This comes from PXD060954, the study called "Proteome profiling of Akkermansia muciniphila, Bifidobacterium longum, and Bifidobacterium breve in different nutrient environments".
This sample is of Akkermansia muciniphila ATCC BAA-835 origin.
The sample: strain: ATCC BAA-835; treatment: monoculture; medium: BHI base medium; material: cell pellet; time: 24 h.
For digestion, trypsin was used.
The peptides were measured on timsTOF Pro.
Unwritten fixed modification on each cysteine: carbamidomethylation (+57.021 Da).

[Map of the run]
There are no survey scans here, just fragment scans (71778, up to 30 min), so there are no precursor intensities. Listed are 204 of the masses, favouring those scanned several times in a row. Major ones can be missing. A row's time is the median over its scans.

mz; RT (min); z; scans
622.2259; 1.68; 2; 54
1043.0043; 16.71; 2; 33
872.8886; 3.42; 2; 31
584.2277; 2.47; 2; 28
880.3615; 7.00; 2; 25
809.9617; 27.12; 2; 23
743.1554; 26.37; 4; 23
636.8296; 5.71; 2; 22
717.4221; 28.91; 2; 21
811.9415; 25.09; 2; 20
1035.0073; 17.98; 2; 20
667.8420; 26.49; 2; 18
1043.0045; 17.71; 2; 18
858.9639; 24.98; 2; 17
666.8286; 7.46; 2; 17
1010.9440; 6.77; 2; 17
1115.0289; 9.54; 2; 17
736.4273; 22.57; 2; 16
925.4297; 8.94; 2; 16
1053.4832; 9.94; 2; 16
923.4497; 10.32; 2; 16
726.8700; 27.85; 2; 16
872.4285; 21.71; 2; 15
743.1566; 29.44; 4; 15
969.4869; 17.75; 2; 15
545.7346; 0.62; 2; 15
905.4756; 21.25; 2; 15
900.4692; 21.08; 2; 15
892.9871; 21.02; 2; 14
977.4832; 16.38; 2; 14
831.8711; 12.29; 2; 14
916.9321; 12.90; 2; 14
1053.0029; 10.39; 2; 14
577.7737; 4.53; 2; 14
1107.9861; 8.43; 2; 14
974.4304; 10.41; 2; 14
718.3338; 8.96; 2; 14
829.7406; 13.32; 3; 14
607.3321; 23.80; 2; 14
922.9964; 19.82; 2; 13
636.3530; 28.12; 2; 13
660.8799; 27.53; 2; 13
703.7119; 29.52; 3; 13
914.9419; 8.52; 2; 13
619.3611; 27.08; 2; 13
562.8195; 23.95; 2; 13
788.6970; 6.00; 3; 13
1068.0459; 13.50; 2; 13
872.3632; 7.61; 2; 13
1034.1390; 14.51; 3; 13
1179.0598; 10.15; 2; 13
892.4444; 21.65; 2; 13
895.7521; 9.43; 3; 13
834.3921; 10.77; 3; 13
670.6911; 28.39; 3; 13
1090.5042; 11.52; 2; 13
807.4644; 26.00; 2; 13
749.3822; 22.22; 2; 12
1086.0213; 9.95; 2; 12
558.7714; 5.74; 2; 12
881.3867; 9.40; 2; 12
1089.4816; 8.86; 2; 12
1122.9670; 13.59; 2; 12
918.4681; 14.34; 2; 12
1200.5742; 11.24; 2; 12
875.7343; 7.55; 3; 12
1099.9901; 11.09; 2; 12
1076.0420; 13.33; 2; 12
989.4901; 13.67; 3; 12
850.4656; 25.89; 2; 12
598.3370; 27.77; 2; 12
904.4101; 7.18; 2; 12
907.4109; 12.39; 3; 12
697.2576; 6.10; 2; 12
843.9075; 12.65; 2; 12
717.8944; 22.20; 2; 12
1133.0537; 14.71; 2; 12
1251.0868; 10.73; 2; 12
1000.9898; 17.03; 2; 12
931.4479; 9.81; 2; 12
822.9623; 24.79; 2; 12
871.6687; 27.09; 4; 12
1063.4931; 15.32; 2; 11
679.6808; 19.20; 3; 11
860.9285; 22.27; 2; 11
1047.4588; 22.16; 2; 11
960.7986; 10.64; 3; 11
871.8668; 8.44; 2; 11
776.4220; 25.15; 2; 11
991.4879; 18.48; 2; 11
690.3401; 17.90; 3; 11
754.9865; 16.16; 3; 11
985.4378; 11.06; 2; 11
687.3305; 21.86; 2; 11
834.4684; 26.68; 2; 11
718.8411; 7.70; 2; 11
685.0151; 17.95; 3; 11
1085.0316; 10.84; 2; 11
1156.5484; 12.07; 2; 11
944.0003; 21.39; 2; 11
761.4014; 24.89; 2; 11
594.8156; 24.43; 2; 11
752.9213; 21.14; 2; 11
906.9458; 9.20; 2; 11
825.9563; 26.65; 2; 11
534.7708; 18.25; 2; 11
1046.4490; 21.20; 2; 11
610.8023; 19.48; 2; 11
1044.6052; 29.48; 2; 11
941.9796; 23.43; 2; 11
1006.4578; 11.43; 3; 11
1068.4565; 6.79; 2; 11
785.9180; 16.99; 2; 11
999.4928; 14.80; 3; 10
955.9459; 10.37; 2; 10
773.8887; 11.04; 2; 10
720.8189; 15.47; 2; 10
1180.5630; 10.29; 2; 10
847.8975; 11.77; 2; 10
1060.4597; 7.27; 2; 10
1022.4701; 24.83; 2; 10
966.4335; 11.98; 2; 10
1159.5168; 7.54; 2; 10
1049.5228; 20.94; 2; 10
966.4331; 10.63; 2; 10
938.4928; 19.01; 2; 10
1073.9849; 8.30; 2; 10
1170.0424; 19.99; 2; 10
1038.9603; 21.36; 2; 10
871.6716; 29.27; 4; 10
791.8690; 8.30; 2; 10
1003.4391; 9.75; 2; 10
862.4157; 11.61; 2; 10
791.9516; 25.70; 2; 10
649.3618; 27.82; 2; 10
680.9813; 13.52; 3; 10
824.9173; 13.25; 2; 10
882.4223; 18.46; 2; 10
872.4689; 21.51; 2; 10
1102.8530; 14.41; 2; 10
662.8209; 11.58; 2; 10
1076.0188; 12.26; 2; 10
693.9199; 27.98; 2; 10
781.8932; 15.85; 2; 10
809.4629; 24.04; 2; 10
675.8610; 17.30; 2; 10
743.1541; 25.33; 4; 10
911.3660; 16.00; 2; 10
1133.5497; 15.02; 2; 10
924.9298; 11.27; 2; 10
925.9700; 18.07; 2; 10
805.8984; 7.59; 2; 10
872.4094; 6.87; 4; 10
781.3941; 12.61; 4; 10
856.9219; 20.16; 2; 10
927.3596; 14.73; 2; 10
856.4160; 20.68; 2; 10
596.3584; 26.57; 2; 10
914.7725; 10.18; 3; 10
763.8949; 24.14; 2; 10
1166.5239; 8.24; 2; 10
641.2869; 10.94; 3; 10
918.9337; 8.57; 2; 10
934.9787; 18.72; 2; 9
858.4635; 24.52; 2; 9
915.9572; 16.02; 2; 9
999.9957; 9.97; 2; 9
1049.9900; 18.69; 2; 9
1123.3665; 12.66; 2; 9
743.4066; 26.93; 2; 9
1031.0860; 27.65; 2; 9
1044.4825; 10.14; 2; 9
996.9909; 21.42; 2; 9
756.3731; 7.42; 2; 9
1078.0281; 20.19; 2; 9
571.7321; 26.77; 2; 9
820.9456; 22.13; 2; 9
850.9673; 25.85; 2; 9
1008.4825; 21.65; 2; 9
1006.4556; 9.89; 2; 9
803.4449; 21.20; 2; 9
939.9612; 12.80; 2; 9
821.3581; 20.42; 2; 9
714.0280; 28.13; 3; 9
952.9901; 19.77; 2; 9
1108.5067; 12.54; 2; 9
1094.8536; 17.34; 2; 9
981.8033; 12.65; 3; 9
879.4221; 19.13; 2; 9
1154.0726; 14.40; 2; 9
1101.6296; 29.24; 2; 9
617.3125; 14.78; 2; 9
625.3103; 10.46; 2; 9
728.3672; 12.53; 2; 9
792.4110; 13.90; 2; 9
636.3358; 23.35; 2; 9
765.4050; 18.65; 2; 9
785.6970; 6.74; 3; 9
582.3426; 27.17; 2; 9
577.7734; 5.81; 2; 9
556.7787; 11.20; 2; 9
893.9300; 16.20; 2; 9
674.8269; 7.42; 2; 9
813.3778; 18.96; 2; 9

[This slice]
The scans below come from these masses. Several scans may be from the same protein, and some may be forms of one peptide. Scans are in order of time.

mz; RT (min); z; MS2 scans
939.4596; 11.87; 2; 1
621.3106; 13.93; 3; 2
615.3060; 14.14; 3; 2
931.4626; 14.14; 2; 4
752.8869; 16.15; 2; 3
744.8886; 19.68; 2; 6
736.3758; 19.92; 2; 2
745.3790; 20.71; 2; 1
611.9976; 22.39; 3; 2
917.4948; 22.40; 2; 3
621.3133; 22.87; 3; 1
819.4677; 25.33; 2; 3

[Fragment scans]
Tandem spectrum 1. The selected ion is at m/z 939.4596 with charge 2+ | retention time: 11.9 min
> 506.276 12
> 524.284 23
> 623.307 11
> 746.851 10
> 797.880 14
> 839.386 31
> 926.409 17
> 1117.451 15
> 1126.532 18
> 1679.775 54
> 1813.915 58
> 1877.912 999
Fragment annotation: y5 623.307 | y7 +TD 839.386 | y8 +S 926.409 | y10 +TV 1126.532 | y15 1679.775 | b5 524.284 | b5-H2O 506.276 | precursor 1877.912
Potential peptides:
1) VVSTHEVTVSTDTM[+15.9949]LDK [90%]
From: DJ-1 family protein (Amuc_0946, B2UQP3)

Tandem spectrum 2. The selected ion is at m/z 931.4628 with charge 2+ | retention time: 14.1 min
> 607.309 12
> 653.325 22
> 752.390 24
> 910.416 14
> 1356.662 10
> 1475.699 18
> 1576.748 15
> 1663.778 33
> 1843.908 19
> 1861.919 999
Relative to scan 1, this peptide measures about 15.99 Da lighter. Moved by the same mass: that scan's y5 to 607.309, y8 to 910.416, y15 to 1663.778.
Fragment annotation: y5 607.309 | y8 +STD 910.416 | y13 1475.699 | y14 +T 1576.748 | y15 +S 1663.778 | b6 653.325 | b7 +V 752.390 | b13 1356.662 | precursor 1861.919
Potential peptides:
1) VVSTHEVTVSTDTMLDK [90%]
From: DJ-1 family protein (Amuc_0946, B2UQP3)

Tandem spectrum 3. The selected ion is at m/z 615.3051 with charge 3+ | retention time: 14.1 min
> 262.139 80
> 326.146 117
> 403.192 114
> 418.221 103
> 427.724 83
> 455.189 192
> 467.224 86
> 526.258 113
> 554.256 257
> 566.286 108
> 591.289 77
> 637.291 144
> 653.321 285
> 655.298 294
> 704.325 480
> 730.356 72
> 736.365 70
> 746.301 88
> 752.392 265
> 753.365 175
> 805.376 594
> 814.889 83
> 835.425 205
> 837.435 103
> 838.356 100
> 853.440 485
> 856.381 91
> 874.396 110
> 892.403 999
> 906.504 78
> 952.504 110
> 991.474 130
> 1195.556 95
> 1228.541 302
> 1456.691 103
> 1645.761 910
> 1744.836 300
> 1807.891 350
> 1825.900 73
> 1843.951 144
Compared with scan 2, the neutral mass is about 18.02 Da lighter. Shared peaks include that scan's b6 and b7. Moved by the same mass: that scan's y8 to 892.403, y15 to 1645.761.
Fragment annotation: y2 +DK 262.139 | y6 704.325 | y7 +T 805.376 | y7^2 403.192 | y8 +S 892.403 | y9 +V 991.474 | y15 1645.761 | y16 +V 1744.836 | b6 653.321 | b7 +V 752.392 | b8 +T 853.440 | b9 +V 952.504 | y8-H2O 874.396 | b8-H2O 835.425 | b8-H2O^2 418.221 | internal-STH 326.146 | internal-STHE 455.189 | internal-THEV 467.224
Potential peptides:
1) VVSTHEVTVSTDT[-18.0106]MLDK [50%]
2) VVSTHEVTVSTD[-18.0106]TMLDK [30%]
3) VVSTHEVTVST[-18.0106]DTMLDK [5%]
4) none of these [15%]
The doubt is over which residue is modified.
From: DJ-1 family protein (Amuc_0946, B2UQP3)

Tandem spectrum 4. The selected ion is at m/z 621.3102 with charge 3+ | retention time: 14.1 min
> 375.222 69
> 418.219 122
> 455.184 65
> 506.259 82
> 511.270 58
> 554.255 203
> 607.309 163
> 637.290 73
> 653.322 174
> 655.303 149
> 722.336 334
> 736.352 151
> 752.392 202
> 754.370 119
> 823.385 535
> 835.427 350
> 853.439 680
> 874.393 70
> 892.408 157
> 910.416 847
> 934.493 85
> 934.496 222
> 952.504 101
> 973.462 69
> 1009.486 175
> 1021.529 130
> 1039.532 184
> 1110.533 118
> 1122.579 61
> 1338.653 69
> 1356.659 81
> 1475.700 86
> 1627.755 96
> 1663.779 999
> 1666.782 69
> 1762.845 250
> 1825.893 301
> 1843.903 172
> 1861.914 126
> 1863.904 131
The same neutral mass as scan 2, at another charge and at about the same time. Shared peaks include scan 2's b6, b7, b13, y5, y8, y13 and y15.
Fragment annotation: y3 +LDK 375.222 | y4 +M 506.259 | y5 +T 607.309 | y6 +D 722.336 | y7 +T 823.385 | y8 +S 910.416 | y9 +V 1009.486 | y10 +T 1110.533 | y12 +EV 1338.653 | y13 +H 1475.700 | y15 +ST 1663.779 | y16 +V 1762.845 | b6 653.322 | b7 +V 752.392 | b8 +T 853.439 | b9 +V 952.504 | b10 +S 1039.532 | b13 +TDT 1356.659 | y8-H2O 892.408 | b8-H2O 835.427 | b8-H2O^2 418.219 | b9-H2O 934.496 | b10-H2O 1021.529 | b10-H2O^2 511.270 | b11-H2O 1122.579 | precursor 1861.914 | internal-STHE 455.184
Potential peptides:
1) VVSTHEVTVSTDTMLDK [99%]
From: DJ-1 family protein (Amuc_0946, B2UQP3)

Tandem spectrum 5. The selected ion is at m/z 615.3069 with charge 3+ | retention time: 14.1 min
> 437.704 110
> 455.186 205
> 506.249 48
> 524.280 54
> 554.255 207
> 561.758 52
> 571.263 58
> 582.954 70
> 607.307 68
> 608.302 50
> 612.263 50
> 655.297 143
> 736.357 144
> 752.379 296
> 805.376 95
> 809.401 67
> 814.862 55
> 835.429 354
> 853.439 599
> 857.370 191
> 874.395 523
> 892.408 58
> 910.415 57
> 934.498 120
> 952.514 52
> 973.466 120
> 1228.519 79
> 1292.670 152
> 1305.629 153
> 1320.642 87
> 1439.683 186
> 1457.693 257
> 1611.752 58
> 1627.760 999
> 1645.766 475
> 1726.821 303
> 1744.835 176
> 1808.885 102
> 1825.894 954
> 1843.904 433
Fragment annotation: y5 607.307 | y7 +T[-18.0106]D 805.376 | y8 +S 892.408 | y12 1320.642 | y13 +H 1457.693 | y15 +ST 1645.766 | y16 +V 1744.835 | b5 524.280 | b7 +EV 752.379 | b8 +T 853.439 | b9 +V 952.514 | y8-H2O 874.395 | y8-H2O^2 437.704 | y9-H2O 973.466 | y13-H2O 1439.683 | y15-H2O 1627.760 | y15-NH3^2 814.862 | y16-H2O 1726.821 | b8-H2O 835.429 | b9-H2O 934.498 | precursor 1843.904 | internal-STHE 455.186
Potential peptides:
1) VVSTHEVTVST[-18.0106]DTMLDK [45%]
2) VVSTHEVTVSTD[-18.0106]TMLDK [25%]
3) VVSTHEVTVS[-18.0106]TDTMLDK [10%]
4) none of these [20%]
The doubt is over which residue is modified.
From: DJ-1 family protein (Amuc_0946, B2UQP3)

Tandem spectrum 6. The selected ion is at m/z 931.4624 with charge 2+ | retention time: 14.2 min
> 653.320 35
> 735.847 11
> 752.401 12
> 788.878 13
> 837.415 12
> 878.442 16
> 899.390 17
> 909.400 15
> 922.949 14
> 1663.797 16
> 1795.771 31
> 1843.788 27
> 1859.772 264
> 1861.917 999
The same precursor as scan 2 and at about the same time. The peaks in common include that scan's b6, b7 and y15.
Fragment annotation: y14^2 788.878 | y15 +S 1663.797 | b6 653.320 | b7 +V 752.401 | precursor-NH3^2 922.949 | precursor 1861.917
Potential peptides:
1) VVSTHEVTVSTDTMLDK [90%]
From: DJ-1 family protein (Amuc_0946, B2UQP3)

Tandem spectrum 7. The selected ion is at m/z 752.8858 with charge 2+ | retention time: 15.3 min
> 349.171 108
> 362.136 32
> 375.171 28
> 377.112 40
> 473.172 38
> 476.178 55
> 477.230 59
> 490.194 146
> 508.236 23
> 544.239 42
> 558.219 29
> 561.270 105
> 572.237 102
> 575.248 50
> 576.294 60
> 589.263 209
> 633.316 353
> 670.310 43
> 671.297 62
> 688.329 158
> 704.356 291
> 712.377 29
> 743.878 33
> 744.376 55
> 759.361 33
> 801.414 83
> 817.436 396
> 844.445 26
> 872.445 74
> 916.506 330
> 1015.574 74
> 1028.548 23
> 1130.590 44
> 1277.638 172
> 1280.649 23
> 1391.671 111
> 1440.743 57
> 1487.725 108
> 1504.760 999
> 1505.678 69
Fragment annotation: y3 +SDK 349.171 | y4 +Q 477.230 | y5 +V 576.294 | y6 +G 633.316 | y7 +A 704.356 | y8 +L 817.436 | y9 +V 916.506 | y10 +V 1015.574 | y11 +D 1130.590 | y12 +M[+15.9949] 1277.638 | y13 +N 1391.671 | b3 +LNM[+15.9949] 375.171 | b4 +D 490.194 | b5 +V 589.263 | b6 +V 688.329 | b7 +L 801.414 | b8 +A 872.445 | b10 +GV 1028.548 | b4-NH3 473.172 | b5-NH3 572.237 | b6-H2O 670.310 | b6-NH3 671.297 | a5 561.270 | precursor-H2O^2 743.878 | precursor-NH3^2 744.376 | precursor 1504.760 | internal-M[+15.9949]DV 362.136 | internal-NM[+15.9949]D 377.112 | internal-NM[+15.9949]DV 476.178
Potential peptides:
1) LNM[+15.9949]DVVLAGVQSDK [99%]
From: DJ-1 family protein (Amuc_0946, B2UQP3)

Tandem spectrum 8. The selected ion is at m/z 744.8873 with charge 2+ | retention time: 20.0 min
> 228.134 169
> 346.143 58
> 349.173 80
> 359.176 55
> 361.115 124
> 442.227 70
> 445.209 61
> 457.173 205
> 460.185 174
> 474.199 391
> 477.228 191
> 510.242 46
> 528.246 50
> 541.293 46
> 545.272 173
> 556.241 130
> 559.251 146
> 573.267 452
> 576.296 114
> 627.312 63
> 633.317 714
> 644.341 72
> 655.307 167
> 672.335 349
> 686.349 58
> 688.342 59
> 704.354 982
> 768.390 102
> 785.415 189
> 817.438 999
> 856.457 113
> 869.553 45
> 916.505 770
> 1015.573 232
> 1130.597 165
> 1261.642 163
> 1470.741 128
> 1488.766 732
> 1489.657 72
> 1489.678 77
Relative to scan 7, this peptide measures about 16.00 Da lighter. Recurring here: that scan's y4, y5, y6, y7, y8, y9, y10 and y11. Shifted by that mass: that scan's b3 to 359.176, b4 to 474.199, b5 to 573.267, b6 to 672.335, b7 to 785.415.
Fragment annotation: y3 +SDK 349.173 | y4 +Q 477.228 | y5 +V 576.296 | y6 +G 633.317 | y7 +A 704.354 | y8 +L 817.438 | y9 +V 916.505 | y10 +V 1015.573 | y11 +D 1130.597 | y12 +M 1261.642 | y13^2 +N 688.342 | b2 +LN 228.134 | b3 +M 359.176 | b4 +D 474.199 | b5 +V 573.267 | b6 +V 672.335 | b7 +L 785.415 | b8 +A 856.457 | y7-H2O 686.349 | b4-NH3 457.173 | b5-NH3 556.241 | b6-NH3 655.307 | b7-NH3 768.390 | a5 545.272 | a6 644.341 | precursor 1488.766 | internal-MDV 346.143 | internal-NMD 361.115 | internal-MDVV 445.209 | internal-NMDV 460.185
Potential peptides:
1) LNMDVVLAGVQSDK [99%]
From: DJ-1 family protein (Amuc_0946, B2UQP3)

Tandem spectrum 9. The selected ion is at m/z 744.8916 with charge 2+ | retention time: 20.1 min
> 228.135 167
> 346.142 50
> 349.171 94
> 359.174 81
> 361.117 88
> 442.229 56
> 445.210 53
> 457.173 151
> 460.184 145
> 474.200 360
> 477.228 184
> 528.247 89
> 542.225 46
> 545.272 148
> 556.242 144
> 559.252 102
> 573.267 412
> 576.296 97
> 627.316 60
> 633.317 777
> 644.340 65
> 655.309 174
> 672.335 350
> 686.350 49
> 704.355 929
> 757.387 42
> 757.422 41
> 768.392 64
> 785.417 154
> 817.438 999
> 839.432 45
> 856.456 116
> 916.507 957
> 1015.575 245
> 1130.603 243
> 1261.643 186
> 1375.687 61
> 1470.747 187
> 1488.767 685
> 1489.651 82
The same precursor as scan 8 and at about the same time. Recurring here: that scan's y5, y6, y7, y8, y9, y10, y11 and y12.
Fragment annotation: y3 +SDK 349.171 | y4 +Q 477.228 | y5 +V 576.296 | y6 +G 633.317 | y7 +A 704.355 | y8 +L 817.438 | y9 +V 916.507 | y10 +V 1015.575 | y11 +D 1130.603 | y12 +M 1261.643 | y13 +N 1375.687 | b2 +LN 228.135 | b3 +M 359.174 | b4 +D 474.200 | b5 +V 573.267 | b6 +V 672.335 | b7 +L 785.417 | b8 +A 856.456 | y7-H2O 686.350 | b4-NH3 457.173 | b5-NH3 556.242 | b6-NH3 655.309 | b7-NH3 768.392 | b8-NH3 839.432 | a5 545.272 | a6 644.340 | a7 757.422 | precursor 1488.767 | internal-MDV 346.142 | internal-NMD 361.117 | internal-MDVV 445.210 | internal-NMDV 460.184
Potential peptides:
1) LNMDVVLAGVQSDK [99%]
From: DJ-1 family protein (Amuc_0946, B2UQP3)

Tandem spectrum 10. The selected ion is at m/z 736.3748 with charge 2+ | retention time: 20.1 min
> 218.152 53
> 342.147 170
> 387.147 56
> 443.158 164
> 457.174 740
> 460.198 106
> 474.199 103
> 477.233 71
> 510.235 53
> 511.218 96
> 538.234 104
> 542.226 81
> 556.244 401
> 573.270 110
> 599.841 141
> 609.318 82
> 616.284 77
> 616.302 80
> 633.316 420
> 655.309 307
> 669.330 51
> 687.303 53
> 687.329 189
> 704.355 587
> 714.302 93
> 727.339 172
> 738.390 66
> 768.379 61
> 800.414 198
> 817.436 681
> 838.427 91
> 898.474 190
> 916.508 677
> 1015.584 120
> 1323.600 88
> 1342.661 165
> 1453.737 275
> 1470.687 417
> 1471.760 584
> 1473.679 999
Relative to scan 8, the neutral mass is about 17.02 Da lighter. Recurring here: scan 8's y4, y6, y7, y8, y9 and y10. Shifted by that mass: that scan's b3 to 342.147, b4 to 457.174, b5 to 556.244, b6 to 655.309.
Fragment annotation: y4 477.233 | y6 +GV 633.316 | y7 +A 704.355 | y8 +L 817.436 | y9 +V 916.508 | y10 +V 1015.584 | b3 +LN[-17.0265]M 342.147 | b4 +D 457.174 | b5 +V 556.244 | b6 +V 655.309 | y4-NH3 460.198 | y7-NH3 687.329 | y8-NH3 800.414 | b5-H2O 538.234 | internal-N[-17.0265]MDV 443.158
Potential peptides:
1) LN[-17.0265]MDVVLAGVQSDK [70%]
2) none of these [30%]
From: DJ-1 family protein (Amuc_0946, B2UQP3), if the peptide is right

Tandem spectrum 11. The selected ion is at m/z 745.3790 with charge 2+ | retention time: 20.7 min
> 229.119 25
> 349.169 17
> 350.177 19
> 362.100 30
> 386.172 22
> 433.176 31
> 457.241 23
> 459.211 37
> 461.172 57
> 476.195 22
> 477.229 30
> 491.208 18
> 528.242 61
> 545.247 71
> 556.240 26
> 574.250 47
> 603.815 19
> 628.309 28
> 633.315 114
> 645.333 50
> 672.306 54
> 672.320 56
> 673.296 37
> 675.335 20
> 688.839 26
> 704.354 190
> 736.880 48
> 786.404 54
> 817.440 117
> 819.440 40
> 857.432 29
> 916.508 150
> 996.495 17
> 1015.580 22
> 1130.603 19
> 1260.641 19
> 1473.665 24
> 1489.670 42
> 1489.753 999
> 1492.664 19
Compared with scan 9, the neutral mass is about 0.97 Da heavier. Recurring here: that scan's y3, y4, y6, y7, y8, y9, y10 and y11. Shifted by that mass: that scan's b5 to 574.250, b7 to 786.404.
Fragment annotation: y3 +SDK 349.169 | y4 +Q 477.229 | y6 +GV 633.315 | y7 +A 704.354 | y8 +L 817.440 | y9 +V 916.508 | y10 +V 1015.580 | y11 +D 1130.603 | y13^2 +N[+0.9840]M 688.839 | b2 +LN[+0.9840] 229.119 | b5 +MDV 574.250 | b7 +VL 786.404 | b5-H2O 556.240 | b10-NH3 996.495 | precursor 1489.753 | internal-N[+0.9840]MD 362.100 | internal-N[+0.9840]MDV 461.172
Potential peptides:
1) LN[+0.9840]MDVVLAGVQSDK [98%]
From: DJ-1 family protein (Amuc_0946, B2UQP3)

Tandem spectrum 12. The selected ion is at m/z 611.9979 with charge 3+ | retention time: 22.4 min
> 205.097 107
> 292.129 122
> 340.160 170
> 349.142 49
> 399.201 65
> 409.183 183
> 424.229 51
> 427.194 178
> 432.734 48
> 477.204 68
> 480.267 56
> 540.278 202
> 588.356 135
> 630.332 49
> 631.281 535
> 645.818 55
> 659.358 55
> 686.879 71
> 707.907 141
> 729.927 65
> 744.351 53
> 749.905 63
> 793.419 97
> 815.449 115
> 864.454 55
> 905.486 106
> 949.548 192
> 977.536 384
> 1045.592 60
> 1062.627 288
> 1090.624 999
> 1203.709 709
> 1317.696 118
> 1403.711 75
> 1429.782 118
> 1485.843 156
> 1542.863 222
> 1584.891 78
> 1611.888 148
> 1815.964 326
Fragment annotation: y1 +W 205.097 | y2 +S 292.129 | y5 +GAG 477.204 | y7 +PG 631.281 | b7 793.419 | b8 +A 864.454 | b8^2 432.734 | b9 +L 977.536 | b10 +I 1090.624 | b11 +L 1203.709 | b14^2 +PGG 707.907 | b15 +A 1485.843 | b16 +G 1542.863 | b17^2 +S 815.449 | b9-H2O^2 480.267 | b17-H2O 1611.888 | a9 949.548 | a10 1062.627 | internal-PGGAG 340.160 | internal-PGGAGS 427.194
Potential peptides:
1) LHADKLDALILPGGAGSW [99%]
From: DJ-1 family protein (Amuc_0946, B2UQP3)

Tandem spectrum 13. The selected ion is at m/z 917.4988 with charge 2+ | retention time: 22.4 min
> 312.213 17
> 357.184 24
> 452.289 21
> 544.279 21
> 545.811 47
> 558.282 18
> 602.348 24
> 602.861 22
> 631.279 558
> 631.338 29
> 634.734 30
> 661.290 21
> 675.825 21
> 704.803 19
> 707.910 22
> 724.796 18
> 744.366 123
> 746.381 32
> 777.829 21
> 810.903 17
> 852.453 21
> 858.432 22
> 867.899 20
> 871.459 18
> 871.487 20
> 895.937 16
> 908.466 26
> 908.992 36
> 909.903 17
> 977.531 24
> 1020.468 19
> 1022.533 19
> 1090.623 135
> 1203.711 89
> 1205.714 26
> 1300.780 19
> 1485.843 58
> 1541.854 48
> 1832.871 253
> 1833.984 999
The same neutral mass as scan 12, in a different charge state and at about the same time. The peaks in common include scan 12's b9, b10, b11, b14^2, b15 and y7.
Fragment annotation: y7 631.279 | y8 +L 744.366 | b9 977.531 | b10 +I 1090.623 | b10^2 545.811 | b11 +L 1203.711 | b11^2 602.348 | b12 +P 1300.780 | b14^2 +GG 707.910 | b15 +A 1485.843 | y17-NH3^2 852.453 | precursor-NH3^2 908.992 | precursor 1833.984
Potential peptides:
1) LHADKLDALILPGGAGSW [85%]
2) none of these [15%]
From: DJ-1 family protein (Amuc_0946, B2UQP3)

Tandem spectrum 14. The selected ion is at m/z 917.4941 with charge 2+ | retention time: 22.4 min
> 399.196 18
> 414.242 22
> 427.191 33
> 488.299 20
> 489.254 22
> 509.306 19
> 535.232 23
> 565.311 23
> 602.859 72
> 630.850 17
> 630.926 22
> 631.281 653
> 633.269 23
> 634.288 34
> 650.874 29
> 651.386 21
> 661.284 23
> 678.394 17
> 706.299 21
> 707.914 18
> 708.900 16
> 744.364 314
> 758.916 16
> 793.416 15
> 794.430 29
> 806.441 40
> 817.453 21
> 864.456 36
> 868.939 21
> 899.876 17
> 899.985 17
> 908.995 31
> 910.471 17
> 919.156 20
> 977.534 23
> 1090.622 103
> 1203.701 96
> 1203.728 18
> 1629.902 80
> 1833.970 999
Same neutral mass as scan 12, at another charge and at about the same time. Recurring here: scan 12's b7, b8, b9, b10, b11, b14^2 and y7.
Fragment annotation: y7 631.281 | y8 +L 744.364 | b5 565.311 | b6 +L 678.394 | b7 +D 793.416 | b8 +A 864.456 | b9 +L 977.534 | b10 +I 1090.622 | b11 +L 1203.701 | b12^2 +P 650.874 | b14^2 +GG 707.914 | b17 +AGS 1629.902 | b17-H2O^2 806.441 | precursor-NH3^2 908.995 | precursor 1833.970 | internal-PGGAGS 427.191
Potential peptides:
1) LHADKLDALILPGGAGSW [99%]
From: DJ-1 family protein (Amuc_0946, B2UQP3)

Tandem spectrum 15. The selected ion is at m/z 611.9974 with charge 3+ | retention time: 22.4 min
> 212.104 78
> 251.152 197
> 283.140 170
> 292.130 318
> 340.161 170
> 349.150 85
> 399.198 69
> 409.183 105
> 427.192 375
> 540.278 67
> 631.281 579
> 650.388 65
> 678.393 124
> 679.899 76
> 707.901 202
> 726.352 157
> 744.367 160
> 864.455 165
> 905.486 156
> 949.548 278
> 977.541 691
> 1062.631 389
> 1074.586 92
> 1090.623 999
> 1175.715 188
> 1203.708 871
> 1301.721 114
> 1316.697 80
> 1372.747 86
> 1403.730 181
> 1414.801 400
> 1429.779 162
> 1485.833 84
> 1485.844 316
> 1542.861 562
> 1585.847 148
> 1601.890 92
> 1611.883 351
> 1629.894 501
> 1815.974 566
The same precursor as scan 12 and at about the same time. Recurring here: that scan's b9, b10, b11, b14^2, b15, b16, y2 and y7.
Fragment annotation: y2 +SW 292.130 | y3 +G 349.150 | y7 631.281 | y8 +L 744.367 | b2 +LH 251.152 | b6 678.393 | b8 +DA 864.455 | b9 +L 977.541 | b10 +I 1090.623 | b11 +L 1203.708 | b14 +PGG 1414.801 | b14^2 707.901 | b15 +A 1485.844 | b16 +G 1542.861 | b17 +S 1629.894 | y8-H2O 726.352 | b17-H2O 1611.883 | a9 949.548 | a10 1062.631 | a11 1175.715 | a17 1601.890 | internal-PGG 212.104 | internal-PGGA 283.140 | internal-PGGAG 340.161 | internal-PGGAGS 427.192
Potential peptides:
1) LHADKLDALILPGGAGSW [99%]
From: DJ-1 family protein (Amuc_0946, B2UQP3)

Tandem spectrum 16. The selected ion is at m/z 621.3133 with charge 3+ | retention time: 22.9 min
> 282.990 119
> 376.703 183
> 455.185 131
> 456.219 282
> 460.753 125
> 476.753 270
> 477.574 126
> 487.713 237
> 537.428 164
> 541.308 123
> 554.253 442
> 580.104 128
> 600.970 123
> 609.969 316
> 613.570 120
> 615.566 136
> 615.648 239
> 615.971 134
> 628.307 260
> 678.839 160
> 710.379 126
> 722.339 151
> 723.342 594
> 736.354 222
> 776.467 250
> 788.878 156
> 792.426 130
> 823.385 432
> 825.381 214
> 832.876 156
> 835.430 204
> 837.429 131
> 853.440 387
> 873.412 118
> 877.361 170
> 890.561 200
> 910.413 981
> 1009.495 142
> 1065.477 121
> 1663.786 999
Same precursor as scan 4, but 9 min later. Shared peaks include that scan's b8, y6, y7, y8, y9 and y15.
Fragment annotation: y6 722.339 | y7 +T 823.385 | y8 +S 910.413 | y9 +V 1009.495 | y14^2 788.878 | y15 +S 1663.786 | b7^2 376.703 | b8 +T 853.440 | b9^2 +V 476.753 | b12^2 +STD 628.307 | b13^2 +T 678.839 | y16-NH3^2 873.412 | b8-H2O 835.430 | precursor-NH3^3 615.648 | internal-STHE 455.185
Potential peptides:
1) VVSTHEVTVSTDTMLDK [99%]
From: DJ-1 family protein (Amuc_0946, B2UQP3)

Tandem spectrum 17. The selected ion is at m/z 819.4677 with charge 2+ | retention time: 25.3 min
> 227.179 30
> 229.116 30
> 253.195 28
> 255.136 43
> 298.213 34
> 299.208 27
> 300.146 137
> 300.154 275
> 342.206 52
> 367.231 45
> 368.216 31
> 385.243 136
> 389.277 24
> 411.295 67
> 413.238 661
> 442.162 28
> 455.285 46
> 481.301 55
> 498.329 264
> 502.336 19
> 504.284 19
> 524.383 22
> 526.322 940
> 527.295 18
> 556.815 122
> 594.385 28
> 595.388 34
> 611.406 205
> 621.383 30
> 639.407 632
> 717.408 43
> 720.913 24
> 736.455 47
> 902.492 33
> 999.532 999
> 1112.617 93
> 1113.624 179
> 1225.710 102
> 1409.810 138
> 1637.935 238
Fragment annotation: y6 717.408 | y9 +GGA 902.492 | y10 +P 999.532 | y11 +L 1112.617 | y11^2 556.815 | y12 +I 1225.710 | y14 +AL 1409.810 | b2 +LD 229.116 | b3 +A 300.154 | b4 +L 413.238 | b5 +I 526.322 | b6 +L 639.407 | b7 +P 736.455 | a4 385.243 | a5 498.329 | a6 611.406 | precursor 1637.935 | internal-ALI 298.213 | internal-ALIL 411.295
Potential peptides:
1) LDALILPGGAGSWVLR [90%]
From: DJ-1 family protein (Amuc_0946, B2UQP3)

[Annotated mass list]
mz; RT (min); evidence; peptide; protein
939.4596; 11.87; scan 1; VVSTHEVTVSTDTM[+15.9949]LDK; DJ-1 family protein (B2UQP3)
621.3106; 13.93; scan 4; VVSTHEVTVSTDTMLDK; DJ-1 family protein (B2UQP3)
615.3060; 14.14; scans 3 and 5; VVSTHEVTVSTDT[-18.0106]MLDK (site uncertain); DJ-1 family protein (B2UQP3)
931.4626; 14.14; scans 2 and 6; VVSTHEVTVSTDTMLDK; DJ-1 family protein (B2UQP3)
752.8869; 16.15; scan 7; LNM[+15.9949]DVVLAGVQSDK; DJ-1 family protein (B2UQP3)
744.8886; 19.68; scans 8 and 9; LNMDVVLAGVQSDK; DJ-1 family protein (B2UQP3)
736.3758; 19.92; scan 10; LN[-17.0265]MDVVLAGVQSDK (uncertain); DJ-1 family protein (B2UQP3), if the peptide is right
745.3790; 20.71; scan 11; LN[+0.9840]MDVVLAGVQSDK; DJ-1 family protein (B2UQP3)
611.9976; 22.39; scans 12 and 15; LHADKLDALILPGGAGSW; DJ-1 family protein (B2UQP3)
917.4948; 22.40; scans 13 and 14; LHADKLDALILPGGAGSW; DJ-1 family protein (B2UQP3)
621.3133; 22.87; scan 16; VVSTHEVTVSTDTMLDK; DJ-1 family protein (B2UQP3)
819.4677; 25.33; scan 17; LDALILPGGAGSWVLR; DJ-1 family protein (B2UQP3)

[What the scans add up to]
- Scans 1, 2, 3, 4, 5, 6, 7, 8, 9, 11, 12, 13, 14, 15, 16 and 17: 4 peptides of DJ-1 family protein (Amuc_0946, B2UQP3). These scans cover residues 27-78 of its 187 residues. Scan 10 may belong here too.